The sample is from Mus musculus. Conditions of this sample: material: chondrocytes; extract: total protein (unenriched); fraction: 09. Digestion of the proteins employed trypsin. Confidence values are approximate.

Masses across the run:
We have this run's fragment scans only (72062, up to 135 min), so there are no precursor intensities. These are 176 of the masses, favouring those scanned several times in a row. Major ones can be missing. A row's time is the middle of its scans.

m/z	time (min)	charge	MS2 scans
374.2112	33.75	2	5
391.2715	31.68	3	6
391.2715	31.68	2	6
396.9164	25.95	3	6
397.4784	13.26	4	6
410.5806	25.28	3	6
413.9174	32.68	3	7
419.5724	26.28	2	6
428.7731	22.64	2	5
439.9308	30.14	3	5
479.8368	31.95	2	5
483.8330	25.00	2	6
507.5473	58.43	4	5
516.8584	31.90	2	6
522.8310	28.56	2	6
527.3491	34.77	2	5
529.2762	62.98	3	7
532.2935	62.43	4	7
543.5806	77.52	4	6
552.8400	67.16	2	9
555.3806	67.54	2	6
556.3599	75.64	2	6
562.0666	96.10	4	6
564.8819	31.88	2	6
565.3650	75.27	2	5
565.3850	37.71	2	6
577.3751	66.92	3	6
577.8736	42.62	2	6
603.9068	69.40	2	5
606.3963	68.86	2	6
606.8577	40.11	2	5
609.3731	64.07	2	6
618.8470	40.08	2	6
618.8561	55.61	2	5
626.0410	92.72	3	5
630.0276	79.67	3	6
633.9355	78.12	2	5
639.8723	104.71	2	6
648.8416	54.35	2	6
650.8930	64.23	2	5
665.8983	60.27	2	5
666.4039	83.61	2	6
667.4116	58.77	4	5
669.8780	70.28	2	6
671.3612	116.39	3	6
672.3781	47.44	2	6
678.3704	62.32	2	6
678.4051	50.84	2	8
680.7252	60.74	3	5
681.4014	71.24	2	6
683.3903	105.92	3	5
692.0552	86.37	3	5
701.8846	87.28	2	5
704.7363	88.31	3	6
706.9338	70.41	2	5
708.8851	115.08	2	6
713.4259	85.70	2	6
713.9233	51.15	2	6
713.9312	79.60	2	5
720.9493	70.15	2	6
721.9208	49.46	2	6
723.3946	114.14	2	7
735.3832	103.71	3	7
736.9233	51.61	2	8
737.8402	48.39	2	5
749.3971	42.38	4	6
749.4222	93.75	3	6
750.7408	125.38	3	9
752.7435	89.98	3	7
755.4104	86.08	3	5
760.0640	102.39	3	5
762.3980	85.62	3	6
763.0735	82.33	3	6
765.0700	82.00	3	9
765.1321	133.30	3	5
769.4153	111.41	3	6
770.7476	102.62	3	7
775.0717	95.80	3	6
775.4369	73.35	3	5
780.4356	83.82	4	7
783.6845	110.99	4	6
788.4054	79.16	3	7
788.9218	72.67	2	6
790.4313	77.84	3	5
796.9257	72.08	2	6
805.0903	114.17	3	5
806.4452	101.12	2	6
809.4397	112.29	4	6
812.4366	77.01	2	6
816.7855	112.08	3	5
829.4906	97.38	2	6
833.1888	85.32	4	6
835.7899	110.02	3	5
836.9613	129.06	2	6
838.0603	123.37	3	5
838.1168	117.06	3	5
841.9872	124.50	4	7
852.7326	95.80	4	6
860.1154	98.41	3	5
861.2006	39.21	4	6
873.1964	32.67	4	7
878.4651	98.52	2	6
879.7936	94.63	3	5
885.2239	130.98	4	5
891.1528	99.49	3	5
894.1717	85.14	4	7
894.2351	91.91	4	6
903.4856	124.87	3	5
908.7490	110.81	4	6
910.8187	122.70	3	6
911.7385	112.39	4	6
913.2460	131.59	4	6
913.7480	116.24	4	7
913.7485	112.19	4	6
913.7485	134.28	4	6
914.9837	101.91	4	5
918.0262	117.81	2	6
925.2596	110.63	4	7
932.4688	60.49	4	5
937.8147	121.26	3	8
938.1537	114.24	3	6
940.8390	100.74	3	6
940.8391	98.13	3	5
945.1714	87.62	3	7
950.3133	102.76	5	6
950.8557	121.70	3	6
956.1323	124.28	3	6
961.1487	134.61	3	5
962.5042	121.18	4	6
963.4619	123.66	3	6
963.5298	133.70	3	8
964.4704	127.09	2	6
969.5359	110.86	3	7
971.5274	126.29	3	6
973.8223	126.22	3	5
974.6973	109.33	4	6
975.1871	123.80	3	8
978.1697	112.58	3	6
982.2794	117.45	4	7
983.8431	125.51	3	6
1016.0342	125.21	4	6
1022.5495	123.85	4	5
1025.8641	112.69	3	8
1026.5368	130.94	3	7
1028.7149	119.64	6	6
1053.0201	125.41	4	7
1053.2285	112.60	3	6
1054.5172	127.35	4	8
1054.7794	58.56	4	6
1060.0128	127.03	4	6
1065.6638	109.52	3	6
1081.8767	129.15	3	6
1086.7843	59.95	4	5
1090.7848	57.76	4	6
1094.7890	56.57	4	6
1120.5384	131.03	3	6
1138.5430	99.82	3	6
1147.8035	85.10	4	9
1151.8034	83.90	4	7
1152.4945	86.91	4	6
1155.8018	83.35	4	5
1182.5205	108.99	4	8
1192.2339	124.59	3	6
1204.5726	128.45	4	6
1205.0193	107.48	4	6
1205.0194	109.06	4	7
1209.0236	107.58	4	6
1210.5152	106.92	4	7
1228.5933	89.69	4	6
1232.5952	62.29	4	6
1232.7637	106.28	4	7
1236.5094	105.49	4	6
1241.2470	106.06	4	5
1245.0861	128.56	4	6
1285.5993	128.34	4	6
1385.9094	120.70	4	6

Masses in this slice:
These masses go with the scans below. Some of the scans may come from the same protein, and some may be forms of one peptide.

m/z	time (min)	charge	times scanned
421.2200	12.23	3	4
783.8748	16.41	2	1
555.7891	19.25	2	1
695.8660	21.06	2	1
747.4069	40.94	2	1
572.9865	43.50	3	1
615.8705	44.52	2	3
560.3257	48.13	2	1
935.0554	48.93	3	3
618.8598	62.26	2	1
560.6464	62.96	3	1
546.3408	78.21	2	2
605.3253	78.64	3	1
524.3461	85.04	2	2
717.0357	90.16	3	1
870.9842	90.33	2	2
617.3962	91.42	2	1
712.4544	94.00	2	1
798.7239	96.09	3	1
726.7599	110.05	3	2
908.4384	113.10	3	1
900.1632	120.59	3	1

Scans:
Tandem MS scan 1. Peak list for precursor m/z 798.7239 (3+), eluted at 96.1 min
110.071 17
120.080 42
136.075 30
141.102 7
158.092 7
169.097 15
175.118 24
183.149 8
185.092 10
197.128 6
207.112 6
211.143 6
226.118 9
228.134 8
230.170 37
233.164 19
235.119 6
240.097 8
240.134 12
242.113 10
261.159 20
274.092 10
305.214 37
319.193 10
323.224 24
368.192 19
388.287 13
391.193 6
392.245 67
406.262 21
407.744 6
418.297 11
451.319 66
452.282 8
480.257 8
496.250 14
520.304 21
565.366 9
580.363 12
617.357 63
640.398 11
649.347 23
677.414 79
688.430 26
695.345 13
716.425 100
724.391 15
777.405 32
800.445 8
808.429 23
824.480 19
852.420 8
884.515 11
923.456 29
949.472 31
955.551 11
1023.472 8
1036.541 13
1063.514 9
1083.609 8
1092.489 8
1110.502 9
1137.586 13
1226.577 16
Peak annotations: 175.118 y1 +R; 480.257 y4 +AYA; 695.345 y6 +NT; 808.429 y7 +I; 923.456 y8 +D; 1036.541 y9 +L; 1137.586 y10 +T; 392.245 b1 +(tmtpro)-S; 520.304 b2 +Q; 649.347 b3 +E; 777.405 b4 +Q; 1023.472 b6 +MD; 1110.502 b7 +S; 158.092 y1-NH3; 1092.489 b7-H2O; 120.080 imm(F); 136.075 imm(Y); 305.214 intact tag
Suggested sequence: (tmtpro)-SQEQMDSFTLDINTAYAR
Confidence in the match: very strong, 99%
Protein: MICOS complex subunit Mic60 (Immt, Q8CAQ8)
Probably mixed in: (tmtpro)-SPQVPAAQQMLNFPEK(tmtpro) (3+), giving 451.319 y1; 580.363 y2; 617.357 b3; 677.414 y3; 716.425 b4; 824.480 y4; 884.515 b6; 955.551 b7; 1083.609 b8

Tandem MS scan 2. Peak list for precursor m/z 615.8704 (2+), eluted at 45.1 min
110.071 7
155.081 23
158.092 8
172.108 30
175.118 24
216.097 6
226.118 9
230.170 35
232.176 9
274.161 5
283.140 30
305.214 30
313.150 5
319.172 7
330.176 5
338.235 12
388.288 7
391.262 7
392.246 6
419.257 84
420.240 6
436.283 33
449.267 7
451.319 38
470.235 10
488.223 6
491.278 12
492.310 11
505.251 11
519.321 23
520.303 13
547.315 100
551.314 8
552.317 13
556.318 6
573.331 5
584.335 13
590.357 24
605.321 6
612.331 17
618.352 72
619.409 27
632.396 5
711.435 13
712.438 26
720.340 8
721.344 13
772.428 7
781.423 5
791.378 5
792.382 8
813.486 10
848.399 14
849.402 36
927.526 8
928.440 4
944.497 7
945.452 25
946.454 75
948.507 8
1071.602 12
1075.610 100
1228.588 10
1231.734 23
Peak annotations: no ion series assigned
Suggested sequence: unknown

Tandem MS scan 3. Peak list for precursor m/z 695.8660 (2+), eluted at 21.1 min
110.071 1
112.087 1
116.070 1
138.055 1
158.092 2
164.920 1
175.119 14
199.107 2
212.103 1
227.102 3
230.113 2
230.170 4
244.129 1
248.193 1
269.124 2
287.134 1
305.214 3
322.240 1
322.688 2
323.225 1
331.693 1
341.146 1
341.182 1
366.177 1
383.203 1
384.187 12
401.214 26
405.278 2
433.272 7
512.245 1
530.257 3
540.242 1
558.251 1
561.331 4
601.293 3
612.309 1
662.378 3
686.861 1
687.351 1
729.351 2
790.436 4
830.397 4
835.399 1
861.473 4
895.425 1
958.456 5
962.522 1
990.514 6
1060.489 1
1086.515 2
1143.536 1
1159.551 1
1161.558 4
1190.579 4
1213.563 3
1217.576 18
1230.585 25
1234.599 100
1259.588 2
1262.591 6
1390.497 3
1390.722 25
Peak annotations: 175.119 y1 +R; 401.214 y3 +PE; 530.257 y4 +E; 601.293 y5 +A; 729.351 y6 +Q; 830.397 y7 +T; 958.456 y8 +Q; 433.272 b1 +(tmtpro)-Q; 561.331 b2 +Q; 662.378 b3 +T; 790.436 b4 +Q; 861.473 b5 +A; 990.514 b6 +E; 158.092 y1-NH3; 287.134 y2-NH3; 383.203 y3-H2O; 384.187 y3-NH3; 512.245 y4-H2O; 405.278 a1; 962.522 a6; 686.861 p-H2O++; 687.351 p-NH3++; 1390.722 p; 112.087 imm(R-NH3); 305.214 intact tag
Suggested sequence: (tmtpro)-QQTQAEPER
Confidence in the match: very strong, 99%
Protein: Autophagy-related protein 9A (Atg9a, Q68FE2)

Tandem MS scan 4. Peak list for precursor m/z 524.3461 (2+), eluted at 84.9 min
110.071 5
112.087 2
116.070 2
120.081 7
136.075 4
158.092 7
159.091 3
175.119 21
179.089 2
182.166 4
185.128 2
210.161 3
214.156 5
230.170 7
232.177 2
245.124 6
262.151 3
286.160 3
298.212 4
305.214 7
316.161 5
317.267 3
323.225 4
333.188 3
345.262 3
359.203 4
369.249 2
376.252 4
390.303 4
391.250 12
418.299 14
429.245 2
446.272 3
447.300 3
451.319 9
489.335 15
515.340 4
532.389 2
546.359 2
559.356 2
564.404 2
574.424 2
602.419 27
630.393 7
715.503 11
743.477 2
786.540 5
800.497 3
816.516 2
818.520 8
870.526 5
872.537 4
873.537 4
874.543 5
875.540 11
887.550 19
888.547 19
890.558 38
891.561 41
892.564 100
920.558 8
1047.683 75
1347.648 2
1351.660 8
Peak annotations: 175.119 y1 +R; 262.151 y2 +S; 333.188 y3 +A; 446.272 y4 +L; 559.356 y5 +L; 630.393 y6 +A; 418.299 b1 +(tmtpro)-L; 489.335 b2 +A; 602.419 b3 +L; 715.503 b4 +L; 786.540 b5 +A; 158.092 y1-NH3; 245.124 y2-NH3; 316.161 y3-NH3; 429.245 y4-NH3; 390.303 a1; 574.424 a3; 515.340 p-H2O++; 1047.683 p; 298.212 internal ALL; 369.249 internal ALLA; 112.087 imm(R-NH3); 305.214 intact tag
Suggested sequence: (tmtpro)-LALLASR
Confidence in the match: very strong, 99%
Protein: Sphingosine-1-phosphate phosphatase 1 (Sgpp1, Q9JI99)

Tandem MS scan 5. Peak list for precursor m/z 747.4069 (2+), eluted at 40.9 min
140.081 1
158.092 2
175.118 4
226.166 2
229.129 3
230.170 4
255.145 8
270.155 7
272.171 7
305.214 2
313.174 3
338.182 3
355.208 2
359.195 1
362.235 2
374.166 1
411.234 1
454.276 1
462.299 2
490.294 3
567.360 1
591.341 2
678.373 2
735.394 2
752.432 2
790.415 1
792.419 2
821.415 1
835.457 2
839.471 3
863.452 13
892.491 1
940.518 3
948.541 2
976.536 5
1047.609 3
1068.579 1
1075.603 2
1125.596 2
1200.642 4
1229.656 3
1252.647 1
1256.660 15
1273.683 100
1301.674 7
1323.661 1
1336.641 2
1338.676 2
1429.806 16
Peak annotations: 175.118 y1 +R; 272.171 y2 +P; 362.235 b1 +(tmtpro)-G; 490.294 b2 +Q; 591.341 b3 +T; 678.373 b4 +S; 735.394 b5 +G; 863.452 b6 +Q; 976.536 b7 +I; 1075.603 b8 +V; 158.092 y1-NH3; 255.145 y2-NH3; 355.208 y3-CH4SO; 454.276 y4-CH4SO; 567.360 y5-CH4SO; 839.471 y8-CH4SO; 940.518 y9-CH4SO; 1068.579 y10-CH4SO; 1301.674 b10-H2O; 462.299 a2; 835.457 a6; 948.541 a7; 1047.609 a8; 374.166 internal QTSG; 305.214 intact tag
Suggested sequence: (tmtpro)-GQTSGQIVM(ox)PR
Confidence in the match: very strong, 99%
Protein: Inosine triphosphate pyrophosphatase (Itpa, Q9D892)

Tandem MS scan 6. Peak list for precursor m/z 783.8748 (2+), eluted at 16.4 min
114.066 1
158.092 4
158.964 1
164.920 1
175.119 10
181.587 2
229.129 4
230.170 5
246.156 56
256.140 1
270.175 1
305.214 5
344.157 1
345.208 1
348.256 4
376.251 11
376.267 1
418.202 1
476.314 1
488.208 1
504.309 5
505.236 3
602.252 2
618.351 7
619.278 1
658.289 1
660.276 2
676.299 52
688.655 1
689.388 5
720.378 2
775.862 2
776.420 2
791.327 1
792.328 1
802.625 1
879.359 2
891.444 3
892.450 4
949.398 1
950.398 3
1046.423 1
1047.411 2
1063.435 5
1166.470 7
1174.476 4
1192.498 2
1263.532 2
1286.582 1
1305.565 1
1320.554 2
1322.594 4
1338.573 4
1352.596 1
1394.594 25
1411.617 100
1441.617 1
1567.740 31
Peak annotations: 175.119 y1 +R; 246.156 y2 +A; 418.202 y4 +GD; 505.236 y5 +S; 619.278 y6 +N; 676.299 y7 +G; 791.327 y8 +D; 949.398 y10 +AS; 1063.435 y11 +N; 376.251 b1 +(tmtpro)-A; 504.309 b2 +Q; 618.351 b3 +N; 689.388 b4 +A; 776.420 b5 +S; 891.444 b6 +D; 158.092 y1-NH3; 229.129 y2-NH3; 344.157 y3-NH3; 488.208 y5-NH3; 602.252 y6-NH3; 658.289 y7-H2O; 1174.476 y12-NH3; 348.256 a1; 476.314 a2; 305.214 intact tag
Suggested sequence: (tmtpro)-AQNASDGNSGDAR
Confidence in the match: very strong, 99%
Protein: Immunity-related GTPase family Q protein (Irgq, Q8VIM9)

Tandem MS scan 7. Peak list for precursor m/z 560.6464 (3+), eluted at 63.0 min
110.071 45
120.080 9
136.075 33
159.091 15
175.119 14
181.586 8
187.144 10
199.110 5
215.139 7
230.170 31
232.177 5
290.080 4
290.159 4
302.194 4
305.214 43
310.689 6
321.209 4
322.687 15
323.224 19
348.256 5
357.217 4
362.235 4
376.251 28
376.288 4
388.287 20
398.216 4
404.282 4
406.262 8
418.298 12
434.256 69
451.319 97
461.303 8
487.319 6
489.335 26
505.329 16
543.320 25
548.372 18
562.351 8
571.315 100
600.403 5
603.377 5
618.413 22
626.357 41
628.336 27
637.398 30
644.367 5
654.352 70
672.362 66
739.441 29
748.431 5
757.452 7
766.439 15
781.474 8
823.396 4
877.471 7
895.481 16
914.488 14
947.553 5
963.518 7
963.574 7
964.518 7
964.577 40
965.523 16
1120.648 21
Peak annotations: 451.319 y1 +K(tmtpro); 637.398 y2 +W; 766.439 y3 +E; 895.481 y4 +E; 434.256 b1 +(tmtpro)-E; 571.315 b2 +H; 672.362 b3 +T; 914.488 b5 +IE; 310.689 y2-NH3++; 748.431 y3-H2O; 877.471 y4-H2O; 654.352 b3-H2O; 406.262 a1; 543.320 a2; 644.367 a3; 187.144 internal TI-CO; 215.139 internal TI; 110.071 imm(H); 159.091 imm(W); 305.214 intact tag
Suggested sequence: (tmtpro)-EHTIEEWK(tmtpro)
Confidence in the match: very strong, 99%
Protein: Stress-activated protein kinase JNK (Mapk8, G3X8U9) (or a close relative)

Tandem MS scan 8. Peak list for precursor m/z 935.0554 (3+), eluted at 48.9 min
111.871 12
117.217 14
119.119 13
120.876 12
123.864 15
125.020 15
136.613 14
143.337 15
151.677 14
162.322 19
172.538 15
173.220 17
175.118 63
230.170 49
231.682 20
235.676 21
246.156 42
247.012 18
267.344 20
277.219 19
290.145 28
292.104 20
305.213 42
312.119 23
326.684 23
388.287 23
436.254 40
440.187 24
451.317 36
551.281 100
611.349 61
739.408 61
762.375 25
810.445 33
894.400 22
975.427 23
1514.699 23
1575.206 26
Peak annotations: 451.317 y1 +K(tmtpro); 611.349 y2 +C(cam); 739.408 y4 +GA; 810.445 y5 +A; 436.254 b1 +(tmtpro)-M; 551.281 b2 +D; 762.375 b4 +PN; 305.213 intact tag
Suggested sequence: (tmtpro)-MDPNC(cam)SC(cam)ASDGSC(cam)SC(cam)AGAC(cam)K(tmtpro)
Confidence in the match: strong, 90%
Protein: Metallothionein-2 (Mt2, P02798)

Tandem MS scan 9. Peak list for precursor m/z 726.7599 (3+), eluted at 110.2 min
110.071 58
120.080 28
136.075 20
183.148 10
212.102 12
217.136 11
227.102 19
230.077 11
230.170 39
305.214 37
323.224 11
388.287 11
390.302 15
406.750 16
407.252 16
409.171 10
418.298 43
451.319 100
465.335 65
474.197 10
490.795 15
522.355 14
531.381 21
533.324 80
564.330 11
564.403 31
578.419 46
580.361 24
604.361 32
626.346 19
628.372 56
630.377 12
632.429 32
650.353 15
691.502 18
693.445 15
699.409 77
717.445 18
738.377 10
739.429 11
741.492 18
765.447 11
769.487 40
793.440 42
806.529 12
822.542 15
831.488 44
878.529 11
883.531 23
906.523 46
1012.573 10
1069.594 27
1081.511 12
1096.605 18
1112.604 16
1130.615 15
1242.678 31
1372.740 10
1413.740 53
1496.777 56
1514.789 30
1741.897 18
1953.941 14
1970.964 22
Peak annotations: 451.319 y1 +K(tmtpro); 580.361 y2 +E; 693.445 y3 +L; 806.529 y4 +L; 418.298 b1 +(tmtpro)-L; 533.324 b2 +D; 630.377 b3 +P; 793.440 b4 +Y; 906.523 b5 +L; 1130.615 b7 +HS; 1372.740 b9 +LE; 1112.604 b7-H2O; 390.302 a1; 765.447 a4; 878.529 a5; 110.071 imm(H); 136.075 imm(Y); 305.214 intact tag
Suggested sequence: (tmtpro)-LDPYLHSLELLEK(tmtpro)
Confidence in the match: very strong, 99%
Protein: Anaphase-promoting complex subunit 2 (Anapc2, Q8BZQ7)

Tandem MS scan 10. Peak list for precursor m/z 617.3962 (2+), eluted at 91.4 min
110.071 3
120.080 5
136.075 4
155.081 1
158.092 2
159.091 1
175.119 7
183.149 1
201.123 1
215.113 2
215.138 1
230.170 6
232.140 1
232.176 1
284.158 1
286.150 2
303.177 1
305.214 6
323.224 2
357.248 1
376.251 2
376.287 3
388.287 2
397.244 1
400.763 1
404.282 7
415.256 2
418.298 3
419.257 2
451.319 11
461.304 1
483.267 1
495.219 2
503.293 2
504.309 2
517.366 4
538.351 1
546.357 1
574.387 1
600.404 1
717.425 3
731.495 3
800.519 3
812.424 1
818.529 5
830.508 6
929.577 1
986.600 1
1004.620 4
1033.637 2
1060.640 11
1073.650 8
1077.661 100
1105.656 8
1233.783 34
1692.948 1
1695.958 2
Peak annotations: 175.119 y1 +R; 232.140 y2 +G; 303.177 y3 +A; 503.293 y5 +SL; 717.425 y7 +TL; 830.508 y8 +I; 404.282 b1 +(tmtpro)-V; 517.366 b2 +I; 731.495 b4 +TL; 818.529 b5 +S; 158.092 y1-NH3; 215.113 y2-NH3; 286.150 y3-NH3; 600.404 b3-H2O; 800.519 b5-H2O; 376.287 a1; 1233.783 p; 305.214 intact tag
Suggested sequence: (tmtpro)-VITLSLAGR
Confidence in the match: very strong, 99%
Protein: Copine-2 (Cpne2, P59108)

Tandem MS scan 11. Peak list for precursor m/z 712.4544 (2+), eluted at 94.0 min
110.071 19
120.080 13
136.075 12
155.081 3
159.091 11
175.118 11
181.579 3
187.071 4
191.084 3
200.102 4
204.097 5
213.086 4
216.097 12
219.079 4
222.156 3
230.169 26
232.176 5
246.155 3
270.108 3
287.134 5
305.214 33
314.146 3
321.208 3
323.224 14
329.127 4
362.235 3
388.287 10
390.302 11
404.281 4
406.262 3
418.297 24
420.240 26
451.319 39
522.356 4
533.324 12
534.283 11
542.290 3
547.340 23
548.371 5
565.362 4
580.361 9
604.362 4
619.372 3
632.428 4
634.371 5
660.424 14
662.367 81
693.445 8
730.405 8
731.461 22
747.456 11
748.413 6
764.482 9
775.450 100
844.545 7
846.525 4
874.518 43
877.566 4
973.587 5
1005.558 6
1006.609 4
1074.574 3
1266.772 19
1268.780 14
Peak annotations: 451.319 y1 +K(tmtpro); 580.361 y2 +E; 693.445 y3 +L; 764.482 y4 +A; 877.566 y5 +L; 1006.609 y6 +E; 418.297 b1 +(tmtpro)-I; 547.340 b2 +E; 660.424 b3 +L; 731.461 b4 +A; 844.545 b5 +L; 973.587 b6 +E; 747.456 y4-NH3; 390.302 a1; 632.428 a3; 305.214 intact tag
Suggested sequence: (tmtpro)-IELALEK(tmtpro)
Confidence in the match: strong, 95%
Protein: MICOS complex subunit Mic60 (Immt, Q8CAQ8) (or a close relative)

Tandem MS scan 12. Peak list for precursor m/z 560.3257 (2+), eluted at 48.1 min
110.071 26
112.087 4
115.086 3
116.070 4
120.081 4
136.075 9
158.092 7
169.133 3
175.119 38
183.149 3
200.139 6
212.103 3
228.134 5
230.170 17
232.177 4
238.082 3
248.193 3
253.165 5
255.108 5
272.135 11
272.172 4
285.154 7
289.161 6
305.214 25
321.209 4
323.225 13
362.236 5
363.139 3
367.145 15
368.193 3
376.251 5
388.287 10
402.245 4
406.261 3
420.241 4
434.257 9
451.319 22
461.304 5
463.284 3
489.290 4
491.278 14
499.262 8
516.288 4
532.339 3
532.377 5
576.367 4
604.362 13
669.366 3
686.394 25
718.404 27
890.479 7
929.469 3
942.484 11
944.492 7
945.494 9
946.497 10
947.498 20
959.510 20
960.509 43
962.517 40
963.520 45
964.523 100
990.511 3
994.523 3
Peak annotations: 175.119 y1 +R; 289.161 y2 +N; 402.245 y3 +I; 516.288 y4 +N; 686.394 y6 +GI; 434.257 b1 +(tmtpro)-E; 491.278 b2 +G; 604.362 b3 +I; 718.404 b4 +N; 158.092 y1-NH3; 272.135 y2-NH3; 499.262 y4-NH3; 669.366 y6-NH3; 406.261 a1; 463.284 a2; 576.367 a3; 285.154 internal GIN; 112.087 imm(R-NH3); 305.214 intact tag
Suggested sequence: (tmtpro)-EGININR
Confidence in the match: very strong, 99%
Protein: Chromosome-associated kinesin KIF4 (Kif4, P33174)

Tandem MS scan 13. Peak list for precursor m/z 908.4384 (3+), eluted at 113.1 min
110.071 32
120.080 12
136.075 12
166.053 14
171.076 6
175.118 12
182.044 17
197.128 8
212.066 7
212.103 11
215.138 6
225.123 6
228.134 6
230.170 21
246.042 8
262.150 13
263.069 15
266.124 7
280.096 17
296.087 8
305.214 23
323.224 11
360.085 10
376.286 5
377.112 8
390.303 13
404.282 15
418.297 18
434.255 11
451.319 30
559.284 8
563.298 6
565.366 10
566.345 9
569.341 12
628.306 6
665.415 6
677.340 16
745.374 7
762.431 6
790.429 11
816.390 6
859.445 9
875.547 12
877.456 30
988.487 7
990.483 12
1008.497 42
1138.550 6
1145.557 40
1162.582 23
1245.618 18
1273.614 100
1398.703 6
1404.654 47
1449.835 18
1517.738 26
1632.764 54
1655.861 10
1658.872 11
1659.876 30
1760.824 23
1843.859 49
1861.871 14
Peak annotations: 166.053 y1 +M(ox); 280.096 y2 +N; 434.255 b1 +(tmtpro)-E; 563.298 b2 +E; 677.340 b3 +N; 790.429 b4 +L; 877.456 b5 +S; 1008.497 b6 +M; 1145.557 b7 +H; 1273.614 b8 +Q; 1404.654 b9 +M; 1517.738 b10 +L; 1632.764 b11 +D; 1760.824 b12 +Q; 1861.871 b13 +T; 263.069 y2-NH3; 377.112 y3-NH3; 859.445 b5-H2O; 990.483 b6-H2O; 628.306 b8-H2O++; 1843.859 b13-H2O; 762.431 a4; 1245.618 a8; 197.128 internal TL-H2O; 215.138 internal TL; 228.134 internal NL; 266.124 internal HQ; 110.071 imm(H); 305.214 intact tag
Suggested sequence: (tmtpro)-EENLSMHQMLDQTLLELNNM(ox)
Confidence in the match: very strong, 99%
Protein: Isoform 2 of Tropomyosin alpha-1 chain (Tpm1, P58771-2) (or a close relative)

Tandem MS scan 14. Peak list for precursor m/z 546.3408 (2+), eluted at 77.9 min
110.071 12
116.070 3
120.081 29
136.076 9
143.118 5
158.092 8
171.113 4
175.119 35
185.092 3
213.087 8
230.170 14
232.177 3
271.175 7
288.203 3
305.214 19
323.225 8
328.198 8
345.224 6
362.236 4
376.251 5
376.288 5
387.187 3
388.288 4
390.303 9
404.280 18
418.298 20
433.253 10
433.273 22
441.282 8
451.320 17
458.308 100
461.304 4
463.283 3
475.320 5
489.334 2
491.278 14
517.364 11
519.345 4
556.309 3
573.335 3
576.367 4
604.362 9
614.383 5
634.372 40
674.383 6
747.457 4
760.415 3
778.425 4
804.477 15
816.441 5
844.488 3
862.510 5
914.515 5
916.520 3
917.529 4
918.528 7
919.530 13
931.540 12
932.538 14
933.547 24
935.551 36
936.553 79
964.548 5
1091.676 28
Peak annotations: 175.119 y1 +R; 288.203 y2 +I; 345.224 y3 +G; 458.308 y4 +I; 573.335 y5 +D; 674.383 y6 +T; 418.298 b1 +(tmtpro)-L; 519.345 b2 +T; 634.372 b3 +D; 747.457 b4 +I; 804.477 b5 +G; 158.092 y1-NH3; 271.175 y2-NH3; 328.198 y3-NH3; 441.282 y4-NH3; 556.309 y5-NH3; 390.303 a1; 1091.676 p; 387.187 internal TDIG; 305.214 intact tag
Suggested sequence: (tmtpro)-LTDIGIR
Confidence in the match: strong, 95%
Protein: a variant or close relative of Long-chain specific acyl-CoA dehydrogenase, mitochondrial (Acadl, P51174)

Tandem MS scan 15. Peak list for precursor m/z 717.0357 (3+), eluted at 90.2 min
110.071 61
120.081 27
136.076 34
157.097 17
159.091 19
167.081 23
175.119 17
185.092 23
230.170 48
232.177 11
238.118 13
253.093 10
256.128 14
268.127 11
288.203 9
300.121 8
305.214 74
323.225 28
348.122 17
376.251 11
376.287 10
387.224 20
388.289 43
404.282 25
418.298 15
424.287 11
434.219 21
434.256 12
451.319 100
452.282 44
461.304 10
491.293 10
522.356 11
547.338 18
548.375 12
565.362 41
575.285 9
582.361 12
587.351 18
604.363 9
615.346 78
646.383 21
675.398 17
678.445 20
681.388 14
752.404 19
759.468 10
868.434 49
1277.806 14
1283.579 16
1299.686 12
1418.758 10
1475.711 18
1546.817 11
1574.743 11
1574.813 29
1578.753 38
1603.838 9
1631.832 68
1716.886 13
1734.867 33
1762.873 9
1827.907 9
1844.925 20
Peak annotations: 387.224 y4; 575.285 y6 +GM; 491.293 b1 +(tmtpro)-W; 1299.686 b9; 1574.813 b11 +FQ; 1631.832 b12 +G; 1762.873 b13 +M; 1546.817 a11; 1603.838 a12; 120.081 imm(F); 159.091 imm(W); 305.214 intact tag
Suggested sequence: (tmtpro)-WQQGGRPQGFQGMPSAL
Confidence in the match: weak, 40%
Other contenders: none of these (weak, 60%)
Protein: Polyadenylate-binding protein (Pabpc4, Q6PHQ9), if the peptide is right

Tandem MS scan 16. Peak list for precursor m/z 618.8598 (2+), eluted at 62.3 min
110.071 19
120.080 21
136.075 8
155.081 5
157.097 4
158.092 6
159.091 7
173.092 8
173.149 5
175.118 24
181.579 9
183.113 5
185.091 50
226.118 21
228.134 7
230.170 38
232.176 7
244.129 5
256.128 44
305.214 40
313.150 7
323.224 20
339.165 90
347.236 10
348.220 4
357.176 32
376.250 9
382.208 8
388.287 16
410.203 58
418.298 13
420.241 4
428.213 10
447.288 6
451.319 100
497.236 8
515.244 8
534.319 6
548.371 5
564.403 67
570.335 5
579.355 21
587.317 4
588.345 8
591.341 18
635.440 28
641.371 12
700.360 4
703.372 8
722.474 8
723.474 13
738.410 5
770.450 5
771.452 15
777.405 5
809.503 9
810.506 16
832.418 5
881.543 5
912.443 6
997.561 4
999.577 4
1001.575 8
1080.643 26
Peak annotations: 451.319 y1 +K(tmtpro); 564.403 y2 +L; 635.440 y3 +A; 722.474 y4 +S; 809.503 y5 +S; 185.091 b2 +(ac)-AA; 256.128 b3 +A; 357.176 b4 +T; 428.213 b5 +A; 515.244 b6 +S; 339.165 b4-H2O; 410.203 b5-H2O; 497.236 b6-H2O; 157.097 a2; 228.134 a3; 155.081 internal AT-H2O; 173.092 internal AT; 226.118 internal AAT-H2O; 244.129 internal AAT; 305.214 intact tag
Suggested sequence: (ac)-AAATASSALK(tmtpro)
Confidence in the match: very strong, 99%
Protein: Conserved oligomeric Golgi complex subunit 1 (Cog1, Q9Z160)

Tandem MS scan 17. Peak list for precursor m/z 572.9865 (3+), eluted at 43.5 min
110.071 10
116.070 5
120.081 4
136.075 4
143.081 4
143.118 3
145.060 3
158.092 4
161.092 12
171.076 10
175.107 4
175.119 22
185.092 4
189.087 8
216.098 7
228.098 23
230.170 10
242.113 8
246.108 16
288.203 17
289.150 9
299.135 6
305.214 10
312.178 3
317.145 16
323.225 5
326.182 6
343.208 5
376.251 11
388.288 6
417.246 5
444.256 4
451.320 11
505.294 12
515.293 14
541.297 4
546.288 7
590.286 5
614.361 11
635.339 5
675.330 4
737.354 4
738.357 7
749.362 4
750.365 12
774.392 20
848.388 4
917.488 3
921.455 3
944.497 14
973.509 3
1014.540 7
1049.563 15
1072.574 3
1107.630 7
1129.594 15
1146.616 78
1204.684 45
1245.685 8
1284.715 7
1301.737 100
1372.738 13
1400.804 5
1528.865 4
Peak annotations: 175.119 y1 +R; 288.203 y2 +L; 417.246 y3 +E; 546.288 y4 +E; 675.330 y5 +E; 1107.630 y6 +K(tmtpro); 1204.684 y7 +P; 1301.737 y8 +P; 1400.804 y9 +V; 1528.865 y11 +GA; 189.087 b2 +TS; 246.108 b3 +G; 317.145 b4 +A; 158.092 y1-NH3; 1284.715 y8-NH3; 171.076 b2-H2O; 228.098 b3-H2O; 299.135 b4-H2O; 161.092 a2; 289.150 a4; 145.060 internal SG; 216.098 internal SGA; 917.488 internal PK(tmtpro)EEE; 1014.540 internal PPK(tmtpro)EEE; 305.214 intact tag
Suggested sequence: TSGAVPPK(tmtpro)EEELR
Confidence in the match: very strong, 99%
Protein: Anaphase-promoting complex subunit 2 (Anapc2, Q8BZQ7)

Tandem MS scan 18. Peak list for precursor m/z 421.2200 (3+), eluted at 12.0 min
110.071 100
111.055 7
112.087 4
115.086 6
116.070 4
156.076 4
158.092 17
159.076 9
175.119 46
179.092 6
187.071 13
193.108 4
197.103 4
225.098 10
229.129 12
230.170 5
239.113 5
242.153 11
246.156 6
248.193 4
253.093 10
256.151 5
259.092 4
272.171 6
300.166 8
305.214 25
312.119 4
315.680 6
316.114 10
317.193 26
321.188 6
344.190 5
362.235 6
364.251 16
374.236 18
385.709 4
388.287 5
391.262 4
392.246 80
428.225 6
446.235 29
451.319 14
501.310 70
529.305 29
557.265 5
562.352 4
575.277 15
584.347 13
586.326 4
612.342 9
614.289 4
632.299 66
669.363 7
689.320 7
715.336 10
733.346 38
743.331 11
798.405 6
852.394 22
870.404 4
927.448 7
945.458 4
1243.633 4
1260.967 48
Peak annotations: 175.119 y1 +R; 246.156 y2 +A; 317.193 y3 +A; 446.235 y4 +E; 575.277 y5 +E; 632.299 y6 +G; 733.346 y7 +T; 870.404 y8 +H; 392.246 b1 +(tmtpro)-S; 529.305 b2 +H; 315.680 b3++ +T; 344.190 b4++ +G; 945.458 b6 +EE; 158.092 y1-NH3; 229.129 y2-NH3; 300.166 y3-NH3; 428.225 y4-H2O; 557.265 y5-H2O; 614.289 y6-H2O; 715.336 y7-H2O; 852.394 y8-H2O; 256.151 b2-H2O++; 612.342 b3-H2O; 669.363 b4-H2O; 798.405 b5-H2O; 927.448 b6-H2O; 364.251 a1; 501.310 a2; 159.076 internal TG; 187.071 internal GE; 239.113 internal HT; 259.092 internal EE; 316.114 internal GEE; 110.071 imm(H); 112.087 imm(R-NH3); 305.214 intact tag
Suggested sequence: (tmtpro)-SHTGEEAAR
Confidence in the match: very strong, 99%
Protein: Copine-2 (Cpne2, P59108)

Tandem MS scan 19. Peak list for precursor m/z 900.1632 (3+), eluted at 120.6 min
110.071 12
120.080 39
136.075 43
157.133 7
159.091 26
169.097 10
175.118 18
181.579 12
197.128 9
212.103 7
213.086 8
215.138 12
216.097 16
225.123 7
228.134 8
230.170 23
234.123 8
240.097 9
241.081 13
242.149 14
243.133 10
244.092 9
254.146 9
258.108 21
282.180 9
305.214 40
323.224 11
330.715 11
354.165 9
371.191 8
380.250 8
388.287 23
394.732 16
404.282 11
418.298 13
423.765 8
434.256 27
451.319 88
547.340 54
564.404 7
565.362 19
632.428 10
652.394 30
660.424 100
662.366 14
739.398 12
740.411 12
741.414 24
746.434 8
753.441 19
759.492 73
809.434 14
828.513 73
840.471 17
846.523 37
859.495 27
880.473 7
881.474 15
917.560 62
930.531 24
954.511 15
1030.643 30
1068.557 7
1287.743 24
Peak annotations: 451.319 y1 +K(tmtpro); 565.362 y2 +N; 652.394 y3 +S; 753.441 y4 +T; 840.471 y5 +S; 954.511 y6 +N; 1068.557 y7 +N; 434.256 b1 +(tmtpro)-E; 547.340 b2 +L; 660.424 b3 +L; 759.492 b4 +V; 846.523 b5 +S; 917.560 b6 +A; 1030.643 b7 +L; 1287.743 b9 +QE; 828.513 b5-H2O; 632.428 a3; 215.138 internal EL-CO; 216.097 internal TN; 225.123 internal EL-H2O; 240.097 internal QE-H2O; 242.149 internal LQ; 243.133 internal EL; 258.108 internal QE; 371.191 internal LQE; 305.214 intact tag
Suggested sequence: (tmtpro)-ELLVSALQELETNNSTSNK(tmtpro)
Confidence in the match: very strong, 99%
Protein: Conserved oligomeric Golgi complex subunit 1 (Cog1, Q9Z160)

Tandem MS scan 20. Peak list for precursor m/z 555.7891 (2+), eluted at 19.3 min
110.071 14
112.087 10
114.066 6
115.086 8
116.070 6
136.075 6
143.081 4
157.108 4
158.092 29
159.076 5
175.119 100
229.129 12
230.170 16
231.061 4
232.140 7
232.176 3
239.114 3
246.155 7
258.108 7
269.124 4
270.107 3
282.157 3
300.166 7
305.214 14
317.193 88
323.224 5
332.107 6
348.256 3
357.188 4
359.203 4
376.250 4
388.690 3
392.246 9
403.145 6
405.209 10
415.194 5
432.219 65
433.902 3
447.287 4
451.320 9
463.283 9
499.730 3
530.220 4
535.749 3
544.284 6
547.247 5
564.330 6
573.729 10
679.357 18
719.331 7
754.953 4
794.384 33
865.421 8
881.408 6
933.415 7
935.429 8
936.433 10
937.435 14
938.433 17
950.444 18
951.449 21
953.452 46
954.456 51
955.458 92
Peak annotations: 175.119 y1 +R; 246.155 y2 +A; 317.193 y3 +A; 432.219 y4 +N(deam); 547.247 y5 +D; 719.331 y7 +AT; 392.246 b1 +(tmtpro)-S; 463.283 b2 +A; 564.330 b3 +T; 679.357 b4 +D; 794.384 b5 +N(deam); 865.421 b6 +A; 157.108 y1-H2O; 158.092 y1-NH3; 229.129 y2-NH3; 300.166 y3-NH3; 415.194 y4-NH3; 530.220 y5-NH3; 115.086 internal AA-CO; 143.081 internal AA; 231.061 internal DN(deam); 258.108 internal N(deam)AA; 332.107 internal TDN(deam); 403.145 internal ATDN(deam); 112.087 imm(R-NH3); 305.214 intact tag
Suggested sequence: (tmtpro)-SATDN(deam)AAR
Confidence in the match: very strong, 99%
Protein: NADH dehydrogenase [ubiquinone] iron-sulfur protein 8, mitochondrial (Ndufs8, Q8K3J1)

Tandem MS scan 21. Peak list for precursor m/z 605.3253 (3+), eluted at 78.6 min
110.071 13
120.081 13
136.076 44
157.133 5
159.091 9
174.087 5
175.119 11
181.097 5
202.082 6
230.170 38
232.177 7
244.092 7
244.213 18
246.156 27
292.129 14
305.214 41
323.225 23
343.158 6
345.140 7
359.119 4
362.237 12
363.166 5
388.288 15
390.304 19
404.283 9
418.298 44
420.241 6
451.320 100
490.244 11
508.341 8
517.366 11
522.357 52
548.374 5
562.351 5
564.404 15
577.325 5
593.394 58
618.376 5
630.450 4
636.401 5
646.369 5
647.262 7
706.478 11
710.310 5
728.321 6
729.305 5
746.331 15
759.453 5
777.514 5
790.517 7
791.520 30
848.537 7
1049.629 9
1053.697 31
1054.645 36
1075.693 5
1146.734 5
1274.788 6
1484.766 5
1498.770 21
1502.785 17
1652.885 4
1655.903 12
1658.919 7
Peak annotations: 451.320 y1 +K(tmtpro); 522.357 y2 +A; 593.394 y3 +A; 706.478 y4 +I; 777.514 y5 +A; 202.082 b2 +NS; 647.262 b6; 746.331 b7 +V; 728.321 b7-H2O; 729.305 b7-NH3; 174.087 a2; 345.140 internal TDQ; 363.166 internal YQA; 136.076 imm(Y); 305.214 intact tag
Suggested sequence: NSTTDQVYQAIAAK(tmtpro)
Confidence in the match: very strong, 99%
Protein: Sorting nexin-27 (Snx27, Q3UHD6)

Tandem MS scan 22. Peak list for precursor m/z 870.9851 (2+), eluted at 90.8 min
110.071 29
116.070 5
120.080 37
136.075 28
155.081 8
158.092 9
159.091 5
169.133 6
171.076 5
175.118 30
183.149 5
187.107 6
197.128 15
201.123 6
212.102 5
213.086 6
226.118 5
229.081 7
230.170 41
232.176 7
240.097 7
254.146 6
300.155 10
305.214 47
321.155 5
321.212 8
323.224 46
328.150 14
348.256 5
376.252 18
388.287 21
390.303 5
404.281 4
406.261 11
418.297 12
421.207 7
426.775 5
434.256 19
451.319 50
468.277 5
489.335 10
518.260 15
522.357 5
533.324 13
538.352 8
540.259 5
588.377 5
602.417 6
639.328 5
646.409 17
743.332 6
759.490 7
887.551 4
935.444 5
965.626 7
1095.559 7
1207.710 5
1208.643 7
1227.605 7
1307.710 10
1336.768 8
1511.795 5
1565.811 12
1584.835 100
Peak annotations: 175.118 y1 +R; 540.259 y4 +MAY; 639.328 y5 +V; 1095.559 y9; 1208.643 y10 +L; 1307.710 y11 +V; 434.256 b1 +(tmtpro)-E; 533.324 b2 +V; 646.409 b3 +L; 759.490 b4 +L; 887.551 b5 +Q; 158.092 y1-NH3; 321.155 y2-NH3; 406.261 a1; 136.075 imm(Y); 305.214 intact tag
Suggested sequence: (tmtpro)-EVLLQQSVMAYR
Confidence in the match: very strong, 99%
Protein: Conserved oligomeric Golgi complex subunit 1 (Cog1, Q9Z160)

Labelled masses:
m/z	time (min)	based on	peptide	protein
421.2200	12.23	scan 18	(tmtpro)-SHTGEEAAR	Cpne2
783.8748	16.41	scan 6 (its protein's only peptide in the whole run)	(tmtpro)-AQNASDGNSGDAR	Irgq (rests on one peptide)
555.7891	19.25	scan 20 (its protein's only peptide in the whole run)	(tmtpro)-SATDN(deam)AAR	Ndufs8 (rests on one peptide)
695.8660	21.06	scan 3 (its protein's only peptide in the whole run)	(tmtpro)-QQTQAEPER	Atg9a (rests on one peptide)
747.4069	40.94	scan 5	(tmtpro)-GQTSGQIVM(ox)PR	Itpa
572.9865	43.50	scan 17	TSGAVPPK(tmtpro)EEELR	Anapc2
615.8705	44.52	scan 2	not assigned	-
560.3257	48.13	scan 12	(tmtpro)-EGININR	Kif4
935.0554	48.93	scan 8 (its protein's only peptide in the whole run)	(tmtpro)-MDPNC(cam)SC(cam)ASDGSC(cam)SC(cam)AGAC(cam)K(tmtpro)	Mt2 (rests on one peptide)
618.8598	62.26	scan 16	(ac)-AAATASSALK(tmtpro)	Cog1
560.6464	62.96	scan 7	(tmtpro)-EHTIEEWK(tmtpro)	Mapk8 (or a close relative)
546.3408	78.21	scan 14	(tmtpro)-LTDIGIR	a variant or close relative of Acadl
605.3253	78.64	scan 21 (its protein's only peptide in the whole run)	NSTTDQVYQAIAAK(tmtpro)	Snx27 (rests on one peptide)
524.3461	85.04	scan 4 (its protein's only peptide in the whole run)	(tmtpro)-LALLASR	Sgpp1 (rests on one peptide)
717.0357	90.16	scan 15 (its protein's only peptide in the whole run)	(tmtpro)-WQQGGRPQGFQGMPSAL (only a guess)	Pabpc4, if the peptide is right (rests on one peptide)
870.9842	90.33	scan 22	(tmtpro)-EVLLQQSVMAYR	Cog1
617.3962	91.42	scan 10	(tmtpro)-VITLSLAGR	Cpne2
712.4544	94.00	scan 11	(tmtpro)-IELALEK(tmtpro)	Immt (or a close relative)
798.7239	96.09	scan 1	(tmtpro)-SQEQMDSFTLDINTAYAR	Immt
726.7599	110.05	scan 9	(tmtpro)-LDPYLHSLELLEK(tmtpro)	Anapc2
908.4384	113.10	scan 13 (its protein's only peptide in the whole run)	(tmtpro)-EENLSMHQMLDQTLLELNNM(ox)	Tpm1 (or a close relative) (rests on one peptide)
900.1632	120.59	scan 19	(tmtpro)-ELLVSALQELETNNSTSNK(tmtpro)	Cog1

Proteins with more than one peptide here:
- Scans 1 and 11: 2 peptides of MICOS complex subunit Mic60 (Immt, Q8CAQ8). These scans cover residues 429-435 and 527-544 of its 757 residues. 1 of the peptides could also come from a close relative.
- Scans 9 and 17: 2 peptides of Anaphase-promoting complex subunit 2 (Anapc2, Q8BZQ7). These scans cover residues 59-71 and 137-149 of its 837 residues.
- Scans 10 and 18: 2 peptides of Copine-2 (Cpne2, P59108). These scans cover residues 156-164 and 492-500 of its 548 residues.
- Scans 16, 19 and 22: 3 peptides of Conserved oligomeric Golgi complex subunit 1 (Cog1, Q9Z160). These scans cover residues 2-11, 442-460 and 670-681 of its 980 residues.